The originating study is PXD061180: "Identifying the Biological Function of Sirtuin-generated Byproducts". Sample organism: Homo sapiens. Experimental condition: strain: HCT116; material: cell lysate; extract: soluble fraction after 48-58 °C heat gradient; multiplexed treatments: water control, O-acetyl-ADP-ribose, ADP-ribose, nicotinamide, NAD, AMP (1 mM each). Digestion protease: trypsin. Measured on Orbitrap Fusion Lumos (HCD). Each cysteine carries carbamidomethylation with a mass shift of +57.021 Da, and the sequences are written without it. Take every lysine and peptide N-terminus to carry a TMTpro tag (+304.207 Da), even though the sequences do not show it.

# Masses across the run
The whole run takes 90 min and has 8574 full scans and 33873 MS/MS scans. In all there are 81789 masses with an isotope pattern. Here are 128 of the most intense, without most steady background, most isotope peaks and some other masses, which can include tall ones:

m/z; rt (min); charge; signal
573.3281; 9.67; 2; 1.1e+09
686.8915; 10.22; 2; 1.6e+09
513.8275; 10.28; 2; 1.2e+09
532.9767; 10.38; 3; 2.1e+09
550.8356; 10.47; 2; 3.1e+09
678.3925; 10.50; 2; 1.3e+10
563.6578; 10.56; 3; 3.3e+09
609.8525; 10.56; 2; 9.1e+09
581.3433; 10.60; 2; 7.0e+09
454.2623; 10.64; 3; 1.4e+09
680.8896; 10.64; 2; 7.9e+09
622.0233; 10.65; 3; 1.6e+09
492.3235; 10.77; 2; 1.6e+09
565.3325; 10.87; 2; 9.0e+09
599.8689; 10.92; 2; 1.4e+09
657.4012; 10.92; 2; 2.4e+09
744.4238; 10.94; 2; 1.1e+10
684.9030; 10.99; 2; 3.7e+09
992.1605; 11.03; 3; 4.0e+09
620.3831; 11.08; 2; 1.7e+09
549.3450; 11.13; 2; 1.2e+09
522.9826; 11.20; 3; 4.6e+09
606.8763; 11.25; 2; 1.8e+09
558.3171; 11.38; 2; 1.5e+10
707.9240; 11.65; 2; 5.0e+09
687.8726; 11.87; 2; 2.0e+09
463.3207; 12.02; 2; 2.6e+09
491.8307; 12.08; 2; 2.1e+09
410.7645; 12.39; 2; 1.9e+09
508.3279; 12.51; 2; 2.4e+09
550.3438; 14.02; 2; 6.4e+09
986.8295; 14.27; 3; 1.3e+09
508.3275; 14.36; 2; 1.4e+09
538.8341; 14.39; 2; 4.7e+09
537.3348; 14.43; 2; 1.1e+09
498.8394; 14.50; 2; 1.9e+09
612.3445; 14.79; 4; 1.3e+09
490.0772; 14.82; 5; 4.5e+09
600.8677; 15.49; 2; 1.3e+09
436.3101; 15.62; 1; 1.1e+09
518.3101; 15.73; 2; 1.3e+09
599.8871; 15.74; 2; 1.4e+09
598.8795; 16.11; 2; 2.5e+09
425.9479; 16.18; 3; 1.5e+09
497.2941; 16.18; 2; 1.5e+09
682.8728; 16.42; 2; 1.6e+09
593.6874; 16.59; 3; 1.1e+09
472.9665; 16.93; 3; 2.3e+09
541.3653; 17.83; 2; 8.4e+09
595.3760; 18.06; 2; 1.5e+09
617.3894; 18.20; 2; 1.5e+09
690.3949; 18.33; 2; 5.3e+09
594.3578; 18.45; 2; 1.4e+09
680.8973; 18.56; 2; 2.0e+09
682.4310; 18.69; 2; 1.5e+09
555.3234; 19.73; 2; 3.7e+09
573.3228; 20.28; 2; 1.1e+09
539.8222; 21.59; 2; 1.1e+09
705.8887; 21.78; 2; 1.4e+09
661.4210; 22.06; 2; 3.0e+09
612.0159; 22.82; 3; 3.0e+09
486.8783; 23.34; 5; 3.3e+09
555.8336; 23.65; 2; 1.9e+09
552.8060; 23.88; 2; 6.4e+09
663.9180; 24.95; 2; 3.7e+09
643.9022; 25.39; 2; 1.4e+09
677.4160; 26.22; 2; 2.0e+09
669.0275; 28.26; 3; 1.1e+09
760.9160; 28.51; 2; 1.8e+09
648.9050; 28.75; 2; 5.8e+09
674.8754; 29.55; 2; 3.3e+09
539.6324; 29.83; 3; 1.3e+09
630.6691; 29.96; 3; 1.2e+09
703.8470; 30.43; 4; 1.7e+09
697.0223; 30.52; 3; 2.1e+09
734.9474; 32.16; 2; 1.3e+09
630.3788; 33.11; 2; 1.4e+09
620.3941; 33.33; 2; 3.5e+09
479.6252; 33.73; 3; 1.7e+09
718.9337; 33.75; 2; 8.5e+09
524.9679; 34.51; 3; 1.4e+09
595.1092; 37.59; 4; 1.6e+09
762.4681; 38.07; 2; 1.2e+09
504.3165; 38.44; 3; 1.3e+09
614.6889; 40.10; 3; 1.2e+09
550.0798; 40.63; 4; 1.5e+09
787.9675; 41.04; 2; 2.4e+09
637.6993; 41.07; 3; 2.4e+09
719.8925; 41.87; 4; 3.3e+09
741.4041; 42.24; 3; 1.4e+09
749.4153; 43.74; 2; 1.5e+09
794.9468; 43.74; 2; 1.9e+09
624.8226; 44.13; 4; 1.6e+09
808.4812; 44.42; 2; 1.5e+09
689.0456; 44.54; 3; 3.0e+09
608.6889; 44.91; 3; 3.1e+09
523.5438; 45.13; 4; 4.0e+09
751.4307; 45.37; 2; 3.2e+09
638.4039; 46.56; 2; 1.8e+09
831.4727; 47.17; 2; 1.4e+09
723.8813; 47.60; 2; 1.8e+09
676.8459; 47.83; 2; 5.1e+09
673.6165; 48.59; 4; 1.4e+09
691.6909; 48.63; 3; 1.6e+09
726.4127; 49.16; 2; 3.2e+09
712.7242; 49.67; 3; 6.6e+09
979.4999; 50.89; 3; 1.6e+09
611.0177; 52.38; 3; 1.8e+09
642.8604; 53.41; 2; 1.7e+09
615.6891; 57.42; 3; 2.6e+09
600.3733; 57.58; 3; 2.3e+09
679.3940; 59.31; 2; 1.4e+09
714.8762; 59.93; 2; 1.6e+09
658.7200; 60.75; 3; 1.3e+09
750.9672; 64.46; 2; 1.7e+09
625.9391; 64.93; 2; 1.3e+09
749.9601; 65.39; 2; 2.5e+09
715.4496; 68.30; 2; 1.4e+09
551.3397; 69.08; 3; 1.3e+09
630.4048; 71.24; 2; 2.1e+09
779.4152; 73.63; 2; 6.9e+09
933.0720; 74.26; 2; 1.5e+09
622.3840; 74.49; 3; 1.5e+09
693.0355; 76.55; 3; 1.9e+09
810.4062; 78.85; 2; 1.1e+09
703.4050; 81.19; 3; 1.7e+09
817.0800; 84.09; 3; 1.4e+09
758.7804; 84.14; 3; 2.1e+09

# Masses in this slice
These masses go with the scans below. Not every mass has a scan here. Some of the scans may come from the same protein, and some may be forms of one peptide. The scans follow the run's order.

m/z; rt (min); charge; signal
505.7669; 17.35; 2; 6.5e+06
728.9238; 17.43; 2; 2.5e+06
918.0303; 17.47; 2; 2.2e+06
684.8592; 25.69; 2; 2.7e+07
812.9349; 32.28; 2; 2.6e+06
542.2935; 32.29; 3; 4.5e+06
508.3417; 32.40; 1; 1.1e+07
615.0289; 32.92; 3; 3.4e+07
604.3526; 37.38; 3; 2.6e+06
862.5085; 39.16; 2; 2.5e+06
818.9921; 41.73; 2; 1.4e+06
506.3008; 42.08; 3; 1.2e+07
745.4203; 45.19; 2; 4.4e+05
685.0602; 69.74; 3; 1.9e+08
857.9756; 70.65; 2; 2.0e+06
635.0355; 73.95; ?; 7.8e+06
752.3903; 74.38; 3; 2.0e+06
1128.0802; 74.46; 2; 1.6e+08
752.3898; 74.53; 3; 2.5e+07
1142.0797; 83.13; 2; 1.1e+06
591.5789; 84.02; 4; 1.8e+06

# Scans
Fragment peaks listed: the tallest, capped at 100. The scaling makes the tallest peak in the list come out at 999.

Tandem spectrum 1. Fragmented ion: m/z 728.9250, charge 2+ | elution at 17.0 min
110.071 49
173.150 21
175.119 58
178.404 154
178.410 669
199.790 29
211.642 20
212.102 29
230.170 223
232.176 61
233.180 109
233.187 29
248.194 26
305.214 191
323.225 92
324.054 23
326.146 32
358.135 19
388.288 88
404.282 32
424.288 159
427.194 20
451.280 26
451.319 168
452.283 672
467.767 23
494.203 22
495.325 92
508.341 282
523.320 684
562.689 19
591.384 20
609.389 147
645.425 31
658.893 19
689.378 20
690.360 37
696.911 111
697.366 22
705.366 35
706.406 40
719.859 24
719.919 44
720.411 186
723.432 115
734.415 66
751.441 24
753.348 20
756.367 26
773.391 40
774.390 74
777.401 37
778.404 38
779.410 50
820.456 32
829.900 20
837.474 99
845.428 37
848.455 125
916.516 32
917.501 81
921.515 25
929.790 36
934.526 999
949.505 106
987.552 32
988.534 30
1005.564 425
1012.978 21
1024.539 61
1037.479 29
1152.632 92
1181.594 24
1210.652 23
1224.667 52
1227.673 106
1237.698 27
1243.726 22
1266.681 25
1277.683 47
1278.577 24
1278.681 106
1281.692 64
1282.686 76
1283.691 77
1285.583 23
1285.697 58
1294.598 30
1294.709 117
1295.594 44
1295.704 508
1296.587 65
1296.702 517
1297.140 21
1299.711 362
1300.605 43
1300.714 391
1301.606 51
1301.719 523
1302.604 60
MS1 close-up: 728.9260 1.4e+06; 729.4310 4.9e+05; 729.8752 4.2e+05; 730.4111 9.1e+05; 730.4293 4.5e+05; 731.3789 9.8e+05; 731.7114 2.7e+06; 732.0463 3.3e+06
Peak labels:
int PN	212.102
whole tag	305.214
int PNN	326.146
a1+	424.288
int PNNT	427.194
y1+	451.319
b1+	452.283
y6++	467.767
a2+	495.325
y2+	508.341
b2+	523.320
y3-H2O+	591.384
y3+	609.389
y4-NH3+	706.406
precursor-H2O++	719.919
precursor-NH3++	720.411
y4+	723.432
b4+	734.415
y5+	837.474
b5+	848.455
y6-H2O+	916.516
y6-NH3+	917.501
a6+	921.515
y6+	934.526
b6+	949.505
y7-H2O+	987.552
y7+	1005.564
Candidates:
* FAPNNTGK, 99%
Protein: Sodium/potassium-transporting ATPase subunit beta-3 (ATP1B3, P54709)

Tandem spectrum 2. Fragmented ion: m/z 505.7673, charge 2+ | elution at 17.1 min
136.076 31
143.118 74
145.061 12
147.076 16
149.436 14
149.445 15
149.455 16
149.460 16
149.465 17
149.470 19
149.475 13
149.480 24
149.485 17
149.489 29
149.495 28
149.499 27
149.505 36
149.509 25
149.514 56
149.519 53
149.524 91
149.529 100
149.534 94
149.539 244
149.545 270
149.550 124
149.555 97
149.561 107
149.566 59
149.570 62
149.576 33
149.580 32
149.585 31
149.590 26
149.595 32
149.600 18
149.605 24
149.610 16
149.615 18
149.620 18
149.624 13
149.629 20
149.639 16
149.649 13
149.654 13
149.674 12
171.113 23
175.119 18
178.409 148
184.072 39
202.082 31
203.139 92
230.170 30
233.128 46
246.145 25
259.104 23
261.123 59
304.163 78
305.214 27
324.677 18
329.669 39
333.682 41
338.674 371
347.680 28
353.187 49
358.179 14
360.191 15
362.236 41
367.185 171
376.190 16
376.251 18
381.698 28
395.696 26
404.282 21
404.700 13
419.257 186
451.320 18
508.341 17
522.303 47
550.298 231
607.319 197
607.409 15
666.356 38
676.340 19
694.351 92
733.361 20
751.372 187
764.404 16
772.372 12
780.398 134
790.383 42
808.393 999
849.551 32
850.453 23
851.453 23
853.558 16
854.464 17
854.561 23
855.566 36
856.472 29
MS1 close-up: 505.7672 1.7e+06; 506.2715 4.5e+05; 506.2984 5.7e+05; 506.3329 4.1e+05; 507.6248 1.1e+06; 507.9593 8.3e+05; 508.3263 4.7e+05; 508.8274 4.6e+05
Peak labels:
int GSG-H2O	184.072
int GSG	202.082
y2+	203.139
int GSGG	259.104
whole tag	305.214
b1+	362.236
b2+	419.257
a3+	522.303
b3+	550.298
b4+	607.319
a5+	666.356
b5-H2O+	676.340
b5+	694.351
b6-H2O+	733.361
b6+	751.372
a7+	780.398
b7-H2O+	790.383
b7+	808.393
Candidates:
* GGMGSGGLA, 99%
Protein: Keratin, type I cytoskeletal 18 (KRT18, P05783) (or a close relative)

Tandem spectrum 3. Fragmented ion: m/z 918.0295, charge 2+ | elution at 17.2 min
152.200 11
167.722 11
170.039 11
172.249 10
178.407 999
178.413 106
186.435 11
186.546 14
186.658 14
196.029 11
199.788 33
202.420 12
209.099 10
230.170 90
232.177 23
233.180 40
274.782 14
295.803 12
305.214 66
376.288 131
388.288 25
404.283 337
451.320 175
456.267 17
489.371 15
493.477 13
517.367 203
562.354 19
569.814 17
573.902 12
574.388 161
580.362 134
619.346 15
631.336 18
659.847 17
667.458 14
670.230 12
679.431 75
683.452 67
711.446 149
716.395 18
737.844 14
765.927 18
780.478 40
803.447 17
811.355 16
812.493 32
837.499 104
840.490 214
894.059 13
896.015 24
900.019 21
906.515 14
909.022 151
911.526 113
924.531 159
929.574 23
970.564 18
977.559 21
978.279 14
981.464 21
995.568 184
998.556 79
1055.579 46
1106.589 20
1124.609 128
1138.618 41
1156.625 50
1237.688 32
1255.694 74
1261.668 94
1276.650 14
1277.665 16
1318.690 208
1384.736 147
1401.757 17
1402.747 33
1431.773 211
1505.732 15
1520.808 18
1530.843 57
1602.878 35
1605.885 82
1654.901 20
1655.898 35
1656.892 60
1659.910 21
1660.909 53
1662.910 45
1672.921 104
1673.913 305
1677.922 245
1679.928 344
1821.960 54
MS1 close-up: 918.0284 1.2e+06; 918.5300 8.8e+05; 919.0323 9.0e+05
Peak labels:
whole tag	305.214
a1+	376.288
b1+	404.283
y1+	451.320
b6++	456.267
a2+	489.371
b2+	517.367
y2-H2O+	562.354
b9-H2O++	569.814
b3+	574.388
y2+	580.362
b10-H2O++	619.346
y9++	631.336
y10++	659.847
y3+	679.431
a4+	683.452
b4+	711.446
y11++	716.395
y4+	780.478
a5+	812.493
y5+	837.499
b5+	840.490
y6-H2O+	906.515
precursor-H2O++	909.022
b6+	911.526
y6+	924.531
a7+	970.564
y7-H2O+	977.559
y7+	995.568
b7+	998.556
b8+	1055.579
y8+	1124.609
b9-H2O+	1138.618
b9+	1156.625
b10-H2O+	1237.688
b10+	1255.694
y9+	1261.668
y10+	1318.690
b11+	1384.736
y11+	1431.773
Candidates:
* VLGHEASGTVEK, 99%
Protein: Sorbitol dehydrogenase (SORD, Q00796)

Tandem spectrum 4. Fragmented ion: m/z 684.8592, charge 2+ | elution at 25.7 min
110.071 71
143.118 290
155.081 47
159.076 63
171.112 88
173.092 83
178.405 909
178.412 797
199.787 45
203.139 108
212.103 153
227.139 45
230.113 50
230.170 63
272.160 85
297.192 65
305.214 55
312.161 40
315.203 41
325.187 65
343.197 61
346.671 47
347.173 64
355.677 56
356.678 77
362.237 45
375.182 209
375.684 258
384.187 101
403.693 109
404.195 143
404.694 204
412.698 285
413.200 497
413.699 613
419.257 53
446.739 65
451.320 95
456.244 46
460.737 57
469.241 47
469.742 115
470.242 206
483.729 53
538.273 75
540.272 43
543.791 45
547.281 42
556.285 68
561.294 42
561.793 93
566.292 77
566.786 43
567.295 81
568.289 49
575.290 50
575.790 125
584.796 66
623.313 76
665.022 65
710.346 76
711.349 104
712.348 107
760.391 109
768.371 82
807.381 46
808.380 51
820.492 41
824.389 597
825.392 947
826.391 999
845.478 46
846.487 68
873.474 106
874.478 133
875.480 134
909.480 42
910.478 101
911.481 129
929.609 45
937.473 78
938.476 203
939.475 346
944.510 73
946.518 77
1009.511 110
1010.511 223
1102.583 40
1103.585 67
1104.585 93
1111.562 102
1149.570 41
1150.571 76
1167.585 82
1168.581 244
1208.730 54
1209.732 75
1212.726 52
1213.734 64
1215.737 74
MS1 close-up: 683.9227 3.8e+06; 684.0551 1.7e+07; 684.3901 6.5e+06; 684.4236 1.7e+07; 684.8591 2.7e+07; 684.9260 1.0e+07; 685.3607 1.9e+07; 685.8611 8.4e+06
Against scan 2, the neutral mass is about 358.18 Da heavier. The peaks in common include scan 2's b1+, b2+ and y2+.
Peak labels:
y2+	203.139
whole tag	305.214
y4-H2O+	343.197
b1+	362.237
b2+	419.257
b3+	566.292
b4+	623.313
b5+	710.346
b7-CH4SO+	760.391
b7+	824.389
b8-CH4SO+	873.474
a8+	909.480
b8+	937.473
b9-CH4SO+	944.510
b11-CH4SO+	1102.583
Candidates:
* GGM[Oxidation]GSGGLATGIA, 90%
Protein: Keratin, type I cytoskeletal 18 (KRT18, P05783) (or a close relative)

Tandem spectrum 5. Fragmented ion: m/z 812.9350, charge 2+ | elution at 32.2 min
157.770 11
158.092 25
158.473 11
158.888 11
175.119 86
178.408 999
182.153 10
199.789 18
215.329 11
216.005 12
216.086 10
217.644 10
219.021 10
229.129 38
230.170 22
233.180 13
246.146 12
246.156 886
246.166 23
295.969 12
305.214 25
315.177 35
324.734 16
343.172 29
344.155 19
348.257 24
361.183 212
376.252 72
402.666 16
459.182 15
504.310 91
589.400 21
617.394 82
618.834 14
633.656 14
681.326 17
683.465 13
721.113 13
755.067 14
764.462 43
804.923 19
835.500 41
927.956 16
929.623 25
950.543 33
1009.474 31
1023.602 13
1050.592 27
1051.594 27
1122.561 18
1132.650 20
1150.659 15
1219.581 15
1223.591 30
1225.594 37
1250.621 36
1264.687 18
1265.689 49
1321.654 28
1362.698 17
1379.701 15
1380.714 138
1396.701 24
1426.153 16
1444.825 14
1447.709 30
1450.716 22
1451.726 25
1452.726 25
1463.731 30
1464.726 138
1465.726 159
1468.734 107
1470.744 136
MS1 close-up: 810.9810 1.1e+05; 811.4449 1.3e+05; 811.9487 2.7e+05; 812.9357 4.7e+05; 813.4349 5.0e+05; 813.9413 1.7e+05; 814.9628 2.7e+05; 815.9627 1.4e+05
Peak labels:
y1-NH3+	158.092
y1+	175.119
y2-NH3+	229.129
y2+	246.156
whole tag	305.214
y3-H2O+	343.172
y3-NH3+	344.155
a1+	348.257
y3+	361.183
b1+	376.252
y4-NH3+	459.182
b2+	504.310
a3+	589.400
b3+	617.394
b4+	764.462
b5+	835.500
b7+	1050.592
b7+ M+1	1051.594
b9+	1264.687
b10-NH3+	1362.698
b10+	1379.701
Candidates:
* AQIFANTVDN[Deamidated]AR, 99%
Protein: Keratin, type I cytoskeletal 18 (KRT18, P05783) (or a close relative)

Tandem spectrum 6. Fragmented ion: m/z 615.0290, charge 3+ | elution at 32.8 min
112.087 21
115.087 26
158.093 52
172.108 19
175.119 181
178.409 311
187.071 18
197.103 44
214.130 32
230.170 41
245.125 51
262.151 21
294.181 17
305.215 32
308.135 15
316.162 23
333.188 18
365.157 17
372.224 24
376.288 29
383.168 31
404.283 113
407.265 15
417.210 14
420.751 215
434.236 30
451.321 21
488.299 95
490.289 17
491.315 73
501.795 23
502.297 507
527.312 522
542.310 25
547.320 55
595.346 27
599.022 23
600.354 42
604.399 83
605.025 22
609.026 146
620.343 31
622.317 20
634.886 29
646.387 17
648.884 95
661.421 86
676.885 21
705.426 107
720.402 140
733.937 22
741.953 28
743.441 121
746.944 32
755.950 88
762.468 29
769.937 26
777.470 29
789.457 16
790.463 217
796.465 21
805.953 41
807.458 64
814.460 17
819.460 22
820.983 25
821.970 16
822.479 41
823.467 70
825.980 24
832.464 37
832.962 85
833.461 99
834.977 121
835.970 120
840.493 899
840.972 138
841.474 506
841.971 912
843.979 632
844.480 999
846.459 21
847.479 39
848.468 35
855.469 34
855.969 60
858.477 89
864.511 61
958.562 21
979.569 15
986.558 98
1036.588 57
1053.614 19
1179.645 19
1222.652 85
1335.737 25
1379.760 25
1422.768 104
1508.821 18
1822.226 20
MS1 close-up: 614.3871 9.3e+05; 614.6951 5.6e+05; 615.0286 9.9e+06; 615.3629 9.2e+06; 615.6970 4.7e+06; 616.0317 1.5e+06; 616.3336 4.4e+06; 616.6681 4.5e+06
Peak labels:
R-NH3 immonium	112.087
y1-NH3+	158.093
y1+	175.119
int GE	187.071
int GR	214.130
y2-NH3+	245.125
y2+	262.151
int PPV	294.181
whole tag	305.215
y3-NH3+	316.162
y3+	333.188
y7++	372.224
a1+	376.288
b1+	404.283
int PPVL	407.265
y4-NH3+	417.210
y8++	420.751
y4+	434.236
y9-NH3++	490.289
b2+	491.315
b7++	502.297
y10++	527.312
b8-NH3++	542.310
y5+	547.320
b3+	604.399
precursor-H2O+++	609.026
y12++	620.343
y6+	646.387
b10++	648.884
b4+	661.421
y13++	676.885
b11++	705.426
y14++	720.402
y7+	743.441
b12-H2O++	746.944
b12++	755.950
a5+	762.468
b5+	790.463
y8-H2O+	822.479
y8-NH3+	823.467
b14-H2O++	825.980
b14++	834.977
y8+	840.493
b6+	847.479
y9-NH3+	979.569
b7-NH3+	986.558
y10-NH3+	1036.588
y10+	1053.614
y12-NH3+	1222.652
y13-NH3+	1335.737
y14-NH3+	1422.768
Candidates:
* VSLGEGRPPVLTASR, 99%
Protein: Isoform 6 of Armadillo repeat-containing protein 8 (ARMC8, Q8IUR7-6)

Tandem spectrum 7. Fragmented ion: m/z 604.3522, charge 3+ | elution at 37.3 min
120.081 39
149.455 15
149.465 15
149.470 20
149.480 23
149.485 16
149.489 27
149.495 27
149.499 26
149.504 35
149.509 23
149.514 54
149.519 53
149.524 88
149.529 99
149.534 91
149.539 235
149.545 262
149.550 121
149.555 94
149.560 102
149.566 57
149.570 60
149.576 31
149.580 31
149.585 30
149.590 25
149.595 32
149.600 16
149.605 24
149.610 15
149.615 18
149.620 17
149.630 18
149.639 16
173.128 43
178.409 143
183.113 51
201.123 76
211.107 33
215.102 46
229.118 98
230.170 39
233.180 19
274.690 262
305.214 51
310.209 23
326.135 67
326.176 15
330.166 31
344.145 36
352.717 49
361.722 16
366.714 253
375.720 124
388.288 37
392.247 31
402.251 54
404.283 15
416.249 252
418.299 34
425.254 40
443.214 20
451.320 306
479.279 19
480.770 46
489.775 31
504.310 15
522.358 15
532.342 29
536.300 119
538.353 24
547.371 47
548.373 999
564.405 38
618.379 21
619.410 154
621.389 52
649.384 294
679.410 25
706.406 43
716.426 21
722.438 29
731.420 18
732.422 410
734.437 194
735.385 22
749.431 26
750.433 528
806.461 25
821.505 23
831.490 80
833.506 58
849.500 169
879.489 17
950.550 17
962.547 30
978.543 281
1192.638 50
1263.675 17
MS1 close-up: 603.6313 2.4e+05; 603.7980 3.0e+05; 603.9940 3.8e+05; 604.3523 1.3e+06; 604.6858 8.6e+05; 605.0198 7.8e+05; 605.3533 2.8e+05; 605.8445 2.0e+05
Peak labels:
int TV-CO	173.128
int TV-H2O	183.113
int TV	201.123
int VE-H2O	211.107
int VD	215.102
int VE	229.118
y2++	274.690
whole tag	305.214
y3++	310.209
int EVD-H2O	326.135
int TVE	330.166
int EVD	344.145
b1+	392.247
int VEVD	443.214
y1+	451.320
b2+	479.279
b3+	536.300
y2+	548.373
y3+	619.410
a4+	621.389
b4+	649.384
y4-H2O+	716.426
a5+	722.438
b5-H2O+	732.422
y4+	734.437
b5+	750.433
a6+	821.505
b6-H2O+	831.490
y5+	833.506
b6+	849.500
a7+	950.550
y6+	962.547
b7+	978.543
b9+	1192.638
b10+	1263.675
Candidates:
* SSGLTVEVDAPK, 99%
Protein: Keratin, type I cytoskeletal 18 (KRT18, P05783) (or a close relative)

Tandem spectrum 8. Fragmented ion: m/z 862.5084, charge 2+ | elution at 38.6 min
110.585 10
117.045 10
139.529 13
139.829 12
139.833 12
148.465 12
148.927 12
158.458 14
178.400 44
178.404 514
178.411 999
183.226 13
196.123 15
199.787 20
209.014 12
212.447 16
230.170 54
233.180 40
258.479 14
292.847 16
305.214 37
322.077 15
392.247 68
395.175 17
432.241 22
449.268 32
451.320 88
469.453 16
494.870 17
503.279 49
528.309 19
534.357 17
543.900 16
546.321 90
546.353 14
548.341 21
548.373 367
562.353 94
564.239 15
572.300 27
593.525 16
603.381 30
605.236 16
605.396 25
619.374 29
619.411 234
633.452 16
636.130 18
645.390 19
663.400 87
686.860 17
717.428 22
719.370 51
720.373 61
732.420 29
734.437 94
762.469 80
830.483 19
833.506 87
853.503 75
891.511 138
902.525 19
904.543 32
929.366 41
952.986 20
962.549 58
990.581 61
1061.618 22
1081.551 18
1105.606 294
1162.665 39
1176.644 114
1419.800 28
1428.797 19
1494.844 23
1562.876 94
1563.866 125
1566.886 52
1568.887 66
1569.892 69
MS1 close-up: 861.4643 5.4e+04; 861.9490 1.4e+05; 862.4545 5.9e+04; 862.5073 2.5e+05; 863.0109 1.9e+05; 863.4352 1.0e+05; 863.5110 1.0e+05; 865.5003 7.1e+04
Against scan 7, this peptide measures about 87.03 Da lighter. The peaks in common include scan 7's b1+, y1+, y2+, y3+, y4+, y5+ and y6+. Moved by the same mass: scan 7's b3+ to 449.268 (b2+ here), b4+ to 562.353 (b3+ here), b5+ to 663.400 (b4+ here), b6+ to 762.469 (b5+ here), b7+ to 891.511 (b6+ here).
Peak labels:
whole tag	305.214
b1+	392.247
b2+	449.268
y1+	451.320
a3+	534.357
y2+	548.373
b3+	562.353
y3+	619.411
b4-H2O+	645.390
b4+	663.400
y4+	734.437
b5+	762.469
y5+	833.506
precursor-H2O++	853.503
b6+	891.511
y6+	962.549
b7+	990.581
y7+	1061.618
b8+	1105.606
y8+	1162.665
b9+	1176.644
Candidates:
* SGLTVEVDAPK, 99%
Protein: Keratin, type I cytoskeletal 18 (KRT18, P05783) (or a close relative)

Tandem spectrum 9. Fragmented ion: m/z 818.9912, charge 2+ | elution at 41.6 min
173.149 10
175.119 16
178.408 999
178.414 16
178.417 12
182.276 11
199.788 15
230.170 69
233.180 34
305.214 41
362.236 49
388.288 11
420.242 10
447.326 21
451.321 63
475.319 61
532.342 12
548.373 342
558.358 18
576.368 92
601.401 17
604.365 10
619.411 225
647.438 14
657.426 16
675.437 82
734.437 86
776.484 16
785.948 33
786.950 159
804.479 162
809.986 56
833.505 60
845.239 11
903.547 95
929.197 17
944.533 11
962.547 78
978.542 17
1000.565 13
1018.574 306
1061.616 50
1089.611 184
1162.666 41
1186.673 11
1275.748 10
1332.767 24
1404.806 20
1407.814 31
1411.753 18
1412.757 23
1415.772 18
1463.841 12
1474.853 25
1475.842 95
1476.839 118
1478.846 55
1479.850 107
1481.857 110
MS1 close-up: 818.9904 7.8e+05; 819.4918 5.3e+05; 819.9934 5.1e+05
Compared with scan 8, this peptide measures about 87.03 Da lighter. Shared peaks include scan 8's y1+, y2+, y3+, y4+, y5+, y6+, y7+ and y8+. Shifted by that mass: that scan's b2+ to 362.236 (b1+ here), b3+ to 475.319 (b2+ here), b4+ to 576.368 (b3+ here), b5+ to 675.437 (b4+ here), b6+ to 804.479 (b5+ here).
Peak labels:
whole tag	305.214
b1+	362.236
a2+	447.326
y1+	451.321
b2+	475.319
y2+	548.373
b3-H2O+	558.358
b3+	576.368
y3-H2O+	601.401
y3+	619.411
a4+	647.438
b4-H2O+	657.426
b4+	675.437
y4+	734.437
a5+	776.484
b5+	804.479
precursor-H2O++	809.986
y5+	833.505
b6+	903.547
y6-H2O+	944.533
y6+	962.547
b7-H2O+	1000.565
b7+	1018.574
y7+	1061.616
b8+	1089.611
y8+	1162.666
b9+	1186.673
y9+	1275.748
Candidates:
* GLTVEVDAPK, 99%
Protein: Keratin, type I cytoskeletal 18 (KRT18, P05783) (or a close relative)

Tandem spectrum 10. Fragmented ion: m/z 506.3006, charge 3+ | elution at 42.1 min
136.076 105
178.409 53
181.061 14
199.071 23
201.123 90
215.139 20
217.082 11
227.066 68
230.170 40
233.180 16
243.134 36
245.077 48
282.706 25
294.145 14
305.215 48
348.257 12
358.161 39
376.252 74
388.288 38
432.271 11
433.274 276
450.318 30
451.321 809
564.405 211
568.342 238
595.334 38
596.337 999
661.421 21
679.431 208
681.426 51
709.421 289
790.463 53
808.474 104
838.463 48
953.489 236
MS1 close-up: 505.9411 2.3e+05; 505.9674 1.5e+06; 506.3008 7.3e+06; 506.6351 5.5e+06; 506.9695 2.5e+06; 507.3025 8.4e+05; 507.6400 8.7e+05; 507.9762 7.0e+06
Peak labels:
Y immonium	136.076
int IE-CO	215.139
int ED-CO	217.082
int ED-H2O	227.066
int IE	243.134
int ED	245.077
y2++	282.706
whole tag	305.215
a1+	348.257
int IED	358.161
b1+	376.252
b2+	433.274
y1+	451.321
y2+	564.405
a3+	568.342
b3+	596.337
y3-H2O+	661.421
y3+	679.431
a4+	681.426
b4+	709.421
y4-H2O+	790.463
y4+	808.474
b5+	838.463
b6+	953.489
Candidates:
* AGYIEDLK, 99%
Protein: Sodium/potassium-transporting ATPase subunit beta-3 (ATP1B3, P54709)

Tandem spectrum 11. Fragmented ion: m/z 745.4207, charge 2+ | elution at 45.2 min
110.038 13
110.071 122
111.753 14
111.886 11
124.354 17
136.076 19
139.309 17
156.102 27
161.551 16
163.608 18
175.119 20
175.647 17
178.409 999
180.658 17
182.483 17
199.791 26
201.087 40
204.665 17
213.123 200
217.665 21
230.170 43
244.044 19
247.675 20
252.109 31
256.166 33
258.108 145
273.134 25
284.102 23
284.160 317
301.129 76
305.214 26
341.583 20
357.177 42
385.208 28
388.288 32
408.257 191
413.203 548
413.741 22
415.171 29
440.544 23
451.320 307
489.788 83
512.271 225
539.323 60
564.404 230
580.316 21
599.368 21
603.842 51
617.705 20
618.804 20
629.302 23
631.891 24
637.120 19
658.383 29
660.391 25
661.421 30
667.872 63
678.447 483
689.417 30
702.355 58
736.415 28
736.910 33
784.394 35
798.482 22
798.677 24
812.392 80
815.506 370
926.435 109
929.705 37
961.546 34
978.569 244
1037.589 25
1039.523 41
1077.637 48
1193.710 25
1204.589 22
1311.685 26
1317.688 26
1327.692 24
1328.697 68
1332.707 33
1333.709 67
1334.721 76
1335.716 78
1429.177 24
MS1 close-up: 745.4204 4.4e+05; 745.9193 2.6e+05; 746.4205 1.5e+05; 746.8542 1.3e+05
Peak labels: -
Candidates: no reliable match

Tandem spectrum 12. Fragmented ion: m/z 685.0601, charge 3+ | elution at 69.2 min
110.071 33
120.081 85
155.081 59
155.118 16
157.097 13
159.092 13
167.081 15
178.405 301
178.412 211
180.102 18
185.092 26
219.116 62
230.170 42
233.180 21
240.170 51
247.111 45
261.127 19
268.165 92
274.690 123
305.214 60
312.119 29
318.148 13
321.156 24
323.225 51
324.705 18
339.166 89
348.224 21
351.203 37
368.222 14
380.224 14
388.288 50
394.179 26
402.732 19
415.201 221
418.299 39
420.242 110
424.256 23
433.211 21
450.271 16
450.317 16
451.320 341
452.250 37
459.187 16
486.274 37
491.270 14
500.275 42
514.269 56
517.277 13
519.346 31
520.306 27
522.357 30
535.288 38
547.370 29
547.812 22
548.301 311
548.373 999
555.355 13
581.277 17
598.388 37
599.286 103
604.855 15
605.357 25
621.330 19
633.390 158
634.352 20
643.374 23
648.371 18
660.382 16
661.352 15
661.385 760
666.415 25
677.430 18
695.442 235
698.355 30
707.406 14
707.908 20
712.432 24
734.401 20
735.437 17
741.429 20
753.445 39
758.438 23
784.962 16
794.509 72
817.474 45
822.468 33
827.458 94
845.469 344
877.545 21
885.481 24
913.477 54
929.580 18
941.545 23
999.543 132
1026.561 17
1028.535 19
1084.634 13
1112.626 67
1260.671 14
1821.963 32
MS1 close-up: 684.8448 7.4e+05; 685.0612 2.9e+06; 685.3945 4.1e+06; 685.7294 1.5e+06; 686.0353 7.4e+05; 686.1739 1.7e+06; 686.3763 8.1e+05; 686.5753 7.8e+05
Peak labels:
F immonium	120.081
int PG	155.081
int PS-CO	157.097
int PS-H2O	167.081
int PS	185.092
int M[Oxidation]V-CO	219.116
int M[Oxidation]V	247.111
int LM[Oxidation]	261.127
int PGL	268.165
y2++	274.690
whole tag	305.214
int GLM[Oxidation]	318.148
int PSPG	339.166
y3++	348.224
int M[Oxidation]VF	394.179
int PGLM[Oxidation]	415.201
b1+	420.242
y1+	451.320
int PSPGL	452.250
int PGLM[Oxidation]V	514.269
a2+	520.306
y7-NH3++	547.812
b2+	548.301
y2+	548.373
int PSPGLM[Oxidation]	599.286
y8++	604.855
a3+	633.390
b3-H2O+	643.374
y9++	648.371
b3+	661.385
y3-H2O+	677.430
y3+	695.442
y11++	753.445
b4+	758.438
y4+	794.509
y12++	817.474
b5-H2O+	827.458
b5+	845.469
y5-CH4SO+	877.545
y5+	941.545
b7+	999.543
a8+	1084.634
b8+	1112.626
Candidates:
* DQIPSPGLM[Oxidation]VFPK, 99%
Protein: Sodium/potassium-transporting ATPase subunit beta-3 (ATP1B3, P54709)

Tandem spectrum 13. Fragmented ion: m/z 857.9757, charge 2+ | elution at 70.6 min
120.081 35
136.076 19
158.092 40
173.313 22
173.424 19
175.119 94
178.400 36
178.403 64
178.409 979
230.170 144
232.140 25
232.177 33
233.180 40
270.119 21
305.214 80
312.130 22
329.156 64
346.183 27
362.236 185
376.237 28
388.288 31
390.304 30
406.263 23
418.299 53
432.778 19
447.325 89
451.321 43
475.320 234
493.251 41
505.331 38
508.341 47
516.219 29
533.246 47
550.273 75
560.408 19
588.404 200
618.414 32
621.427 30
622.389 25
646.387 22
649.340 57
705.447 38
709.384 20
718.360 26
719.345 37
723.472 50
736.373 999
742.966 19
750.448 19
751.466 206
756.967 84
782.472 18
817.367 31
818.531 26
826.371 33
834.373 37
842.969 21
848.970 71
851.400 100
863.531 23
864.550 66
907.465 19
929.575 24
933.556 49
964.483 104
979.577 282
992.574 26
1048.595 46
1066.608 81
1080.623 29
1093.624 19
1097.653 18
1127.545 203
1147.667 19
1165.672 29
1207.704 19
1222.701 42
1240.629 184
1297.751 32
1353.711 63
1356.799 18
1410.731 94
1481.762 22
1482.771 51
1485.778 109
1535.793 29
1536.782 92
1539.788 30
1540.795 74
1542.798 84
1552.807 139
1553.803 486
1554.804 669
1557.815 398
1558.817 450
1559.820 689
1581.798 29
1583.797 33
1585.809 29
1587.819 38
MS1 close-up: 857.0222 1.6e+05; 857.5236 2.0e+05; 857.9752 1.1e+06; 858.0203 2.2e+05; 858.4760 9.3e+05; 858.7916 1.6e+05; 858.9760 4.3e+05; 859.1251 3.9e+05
Peak labels:
F immonium	120.081
Y immonium	136.076
y1-NH3+	158.092
y1+	175.119
y2+	232.140
whole tag	305.214
y3-NH3+	329.156
y3+	346.183
b1+	362.236
a2+	447.325
b2+	475.320
y4+	493.251
y5-NH3+	533.246
y5+	550.273
a3+	560.408
b3+	588.404
y6+	649.340
y7-H2O+	718.360
y7-NH3+	719.345
a4+	723.472
y7+	736.373
b4+	751.466
y8-NH3+	834.373
precursor-H2O++	848.970
y8+	851.400
b5+	864.550
y9+	964.483
b6+	979.577
b7-H2O+	1048.595
b7+	1066.608
y10+	1127.545
b8-H2O+	1147.667
b8+	1165.672
b9+	1222.701
y11+	1240.629
y12+	1353.711
Candidates:
* GILYIDSVGFNGR, 99%
Protein: Pantothenate kinase 2, mitochondrial (PANK2, Q9BZ23)

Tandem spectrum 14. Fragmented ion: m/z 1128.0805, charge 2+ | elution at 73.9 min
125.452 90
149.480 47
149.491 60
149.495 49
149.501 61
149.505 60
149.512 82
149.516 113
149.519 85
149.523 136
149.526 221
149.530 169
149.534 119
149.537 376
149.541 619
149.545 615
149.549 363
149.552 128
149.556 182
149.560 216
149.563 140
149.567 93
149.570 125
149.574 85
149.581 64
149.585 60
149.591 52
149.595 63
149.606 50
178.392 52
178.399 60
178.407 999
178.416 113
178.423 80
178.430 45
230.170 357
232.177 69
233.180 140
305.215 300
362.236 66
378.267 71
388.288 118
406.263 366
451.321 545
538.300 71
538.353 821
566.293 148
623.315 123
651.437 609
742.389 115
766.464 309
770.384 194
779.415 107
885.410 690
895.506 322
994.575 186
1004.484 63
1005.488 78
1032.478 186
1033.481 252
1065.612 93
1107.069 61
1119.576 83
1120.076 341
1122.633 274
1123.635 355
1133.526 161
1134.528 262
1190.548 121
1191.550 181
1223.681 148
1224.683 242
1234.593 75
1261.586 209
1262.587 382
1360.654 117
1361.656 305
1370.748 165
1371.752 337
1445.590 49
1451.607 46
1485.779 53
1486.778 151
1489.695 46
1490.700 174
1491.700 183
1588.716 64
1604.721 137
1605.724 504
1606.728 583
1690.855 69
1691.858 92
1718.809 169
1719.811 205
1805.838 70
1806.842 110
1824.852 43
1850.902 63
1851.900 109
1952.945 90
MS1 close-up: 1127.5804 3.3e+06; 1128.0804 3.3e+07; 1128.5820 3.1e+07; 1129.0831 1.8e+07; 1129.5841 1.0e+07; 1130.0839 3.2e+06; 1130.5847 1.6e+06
Peak labels:
whole tag	305.215
a1+	378.267
b1+	406.263
y1+	451.321
a2+	538.300
y2+	538.353
b2+	566.293
b3+	623.315
y3+	651.437
a4+	742.389
y4+	766.464
b4+	770.384
b5+	885.410
y5+	895.506
y6+	994.575
a6+	1004.484
a6+ M+1	1005.488
b6+	1032.478
y7+	1065.612
precursor-NH3++	1119.576
y8+	1122.633
y8+ M+1	1123.635
b7+	1133.526
b8+	1190.548
y9+	1223.681
b9+	1261.586
b10+	1360.654
y10+	1370.748
y11+	1485.779
b11+	1489.695
b12+	1604.721
Candidates:
* TCGFDFTGAVEDISK, 99%
Protein: Aspartate aminotransferase, mitochondrial (GOT2, P00505)

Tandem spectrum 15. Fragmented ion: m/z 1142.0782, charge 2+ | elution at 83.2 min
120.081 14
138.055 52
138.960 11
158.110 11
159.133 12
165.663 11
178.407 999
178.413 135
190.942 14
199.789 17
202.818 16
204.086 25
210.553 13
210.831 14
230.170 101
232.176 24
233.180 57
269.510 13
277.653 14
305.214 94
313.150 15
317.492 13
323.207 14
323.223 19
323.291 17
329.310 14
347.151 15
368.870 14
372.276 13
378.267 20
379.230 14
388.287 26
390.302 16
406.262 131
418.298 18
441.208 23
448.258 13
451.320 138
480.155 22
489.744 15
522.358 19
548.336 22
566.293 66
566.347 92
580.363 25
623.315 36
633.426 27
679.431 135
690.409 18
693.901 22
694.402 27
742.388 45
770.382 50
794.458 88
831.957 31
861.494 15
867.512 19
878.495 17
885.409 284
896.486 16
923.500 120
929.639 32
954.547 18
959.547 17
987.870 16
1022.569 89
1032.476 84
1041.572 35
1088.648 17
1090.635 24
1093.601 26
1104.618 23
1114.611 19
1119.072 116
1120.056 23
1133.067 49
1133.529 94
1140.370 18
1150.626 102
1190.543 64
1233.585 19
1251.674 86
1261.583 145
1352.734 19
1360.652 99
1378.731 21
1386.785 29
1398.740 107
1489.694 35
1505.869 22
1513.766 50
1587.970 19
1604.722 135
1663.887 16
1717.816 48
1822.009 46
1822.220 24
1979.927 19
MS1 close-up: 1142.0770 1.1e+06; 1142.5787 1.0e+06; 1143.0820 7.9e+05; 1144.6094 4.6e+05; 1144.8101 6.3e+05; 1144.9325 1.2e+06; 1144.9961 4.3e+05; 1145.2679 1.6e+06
Against scan 14, the neutral mass is about 28.00 Da heavier. Recurring here: scan 14's b6+, b7+, b8+, b9+, b10+, b11+, b12+ and y1+. Shifted by that mass: that scan's y2+ to 566.347, y3+ to 679.431, y4+ to 794.458, y5+ to 923.500, y6+ to 1022.569.
Peak labels:
F immonium	120.081
whole tag	305.214
a1+	378.267
b1+	406.262
y1+	451.320
int CGFD	480.155
y2-H2O+	548.336
b2+	566.293
y2+	566.347
b3+	623.315
y3+	679.431
a4+	742.388
b4+	770.382
y4+	794.458
b5+	885.409
y5+	923.500
y6+	1022.569
b6+	1032.476
y7+	1093.601
precursor-H2O++	1133.067
b7+	1133.529
y8+	1150.626
b8+	1190.543
a9+	1233.585
y9+	1251.674
b9+	1261.583
b10+	1360.652
y10+	1398.740
b11+	1489.694
y11+	1513.766
b12+	1604.722
b13+	1717.816
Candidates:
* TCGFDFTGAVEDIS[Formyl]K, 90%
Protein: Aspartate aminotransferase, mitochondrial (GOT2, P00505)

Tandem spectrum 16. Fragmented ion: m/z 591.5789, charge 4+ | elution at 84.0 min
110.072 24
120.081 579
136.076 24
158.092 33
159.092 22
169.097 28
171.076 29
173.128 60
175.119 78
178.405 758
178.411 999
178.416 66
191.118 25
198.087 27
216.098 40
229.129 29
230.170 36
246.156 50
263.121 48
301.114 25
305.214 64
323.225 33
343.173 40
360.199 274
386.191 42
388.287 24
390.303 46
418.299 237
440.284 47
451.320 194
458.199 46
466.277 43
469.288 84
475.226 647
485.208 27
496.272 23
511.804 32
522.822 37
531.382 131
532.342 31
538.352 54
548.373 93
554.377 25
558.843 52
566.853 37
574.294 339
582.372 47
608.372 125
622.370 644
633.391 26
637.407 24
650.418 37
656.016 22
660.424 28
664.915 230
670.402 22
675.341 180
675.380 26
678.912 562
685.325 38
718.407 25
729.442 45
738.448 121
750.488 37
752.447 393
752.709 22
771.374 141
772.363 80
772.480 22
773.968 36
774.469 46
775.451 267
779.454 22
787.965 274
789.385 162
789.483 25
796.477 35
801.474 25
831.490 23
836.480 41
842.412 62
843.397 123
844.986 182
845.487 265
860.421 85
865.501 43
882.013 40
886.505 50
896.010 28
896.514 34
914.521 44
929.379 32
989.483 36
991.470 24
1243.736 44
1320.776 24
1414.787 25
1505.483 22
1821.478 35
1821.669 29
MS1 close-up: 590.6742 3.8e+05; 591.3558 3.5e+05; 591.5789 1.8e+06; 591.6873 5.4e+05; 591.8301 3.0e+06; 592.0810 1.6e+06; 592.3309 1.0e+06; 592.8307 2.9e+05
Peak labels:
F immonium	120.081
y1-NH3+	158.092
y1+	175.119
int NT-H2O	198.087
int NT	216.098
y2-NH3+	229.129
y2+	246.156
int DNA	301.114
whole tag	305.214
y3-NH3+	343.173
y3+	360.199
y7-H2O++	386.191
a1+	390.303
b1+	418.299
y4-NH3+	458.199
int LRAQ	469.288
y4+	475.226
b6++	522.822
b2+	531.382
y5+	574.294
b8++	622.370
b3+	660.424
b9-NH3++	670.402
y6+	675.341
b9++	678.912
b10++	752.447
y7-H2O+	771.374
y7-NH3+	772.363
b4+	775.451
b11-NH3++	779.454
b11++	787.965
y7+	789.385
b12-NH3++	836.480
y8-H2O+	842.412
y8-NH3+	843.397
b12++	844.986
b12++ M+1	845.487
y8+	860.421
b13-H2O++	886.505
y9-H2O+	989.483
b8+	1243.736
Candidates:
* IIEDLRAQIFANTVDNAR, 99%
Protein: Keratin, type I cytoskeletal 18 (KRT18, P05783) (or a close relative)

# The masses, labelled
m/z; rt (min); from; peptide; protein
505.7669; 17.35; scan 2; GGMGSGGLA; KRT18 (or a close relative)
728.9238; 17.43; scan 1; FAPNNTGK; ATP1B3
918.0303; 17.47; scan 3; VLGHEASGTVEK; SORD
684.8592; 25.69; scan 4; GGM[Oxidation]GSGGLATGIA; KRT18 (or a close relative)
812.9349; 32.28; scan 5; AQIFANTVDN[Deamidated]AR; KRT18 (or a close relative)
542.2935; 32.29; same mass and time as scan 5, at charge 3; AQIFANTVDN[Deamidated]AR; KRT18 (or a close relative)
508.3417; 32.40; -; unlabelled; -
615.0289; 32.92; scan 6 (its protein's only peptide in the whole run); VSLGEGRPPVLTASR; ARMC8 (rests on one peptide)
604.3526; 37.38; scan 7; SSGLTVEVDAPK; KRT18 (or a close relative)
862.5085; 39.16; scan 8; SGLTVEVDAPK; KRT18 (or a close relative)
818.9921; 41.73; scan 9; GLTVEVDAPK; KRT18 (or a close relative)
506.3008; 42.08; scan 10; AGYIEDLK; ATP1B3
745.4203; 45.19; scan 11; unlabelled; -
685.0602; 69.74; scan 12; DQIPSPGLM[Oxidation]VFPK; ATP1B3
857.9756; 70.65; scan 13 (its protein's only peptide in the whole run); GILYIDSVGFNGR; PANK2 (rests on one peptide)
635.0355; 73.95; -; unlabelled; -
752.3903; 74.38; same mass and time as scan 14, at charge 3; TCGFDFTGAVEDISK; GOT2
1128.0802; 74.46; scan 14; TCGFDFTGAVEDISK; GOT2
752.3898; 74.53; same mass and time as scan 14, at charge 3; TCGFDFTGAVEDISK; GOT2
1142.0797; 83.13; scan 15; TCGFDFTGAVEDIS[Formyl]K; GOT2
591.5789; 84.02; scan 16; IIEDLRAQIFANTVDNAR; KRT18 (or a close relative)

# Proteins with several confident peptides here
- Scans 1, 10 and 12: 3 peptides of Sodium/potassium-transporting ATPase subunit beta-3 (ATP1B3, P54709). These scans cover residues 74-86, 104-111 and 237-244 of its 279 residues.
- Scans 2, 4, 5, 7, 8, 9 and 16: 7 peptides of Keratin, type I cytoskeletal 18 (KRT18, P05783). These scans cover residues 56-68, 132-149 and 230-241 of its 430 residues.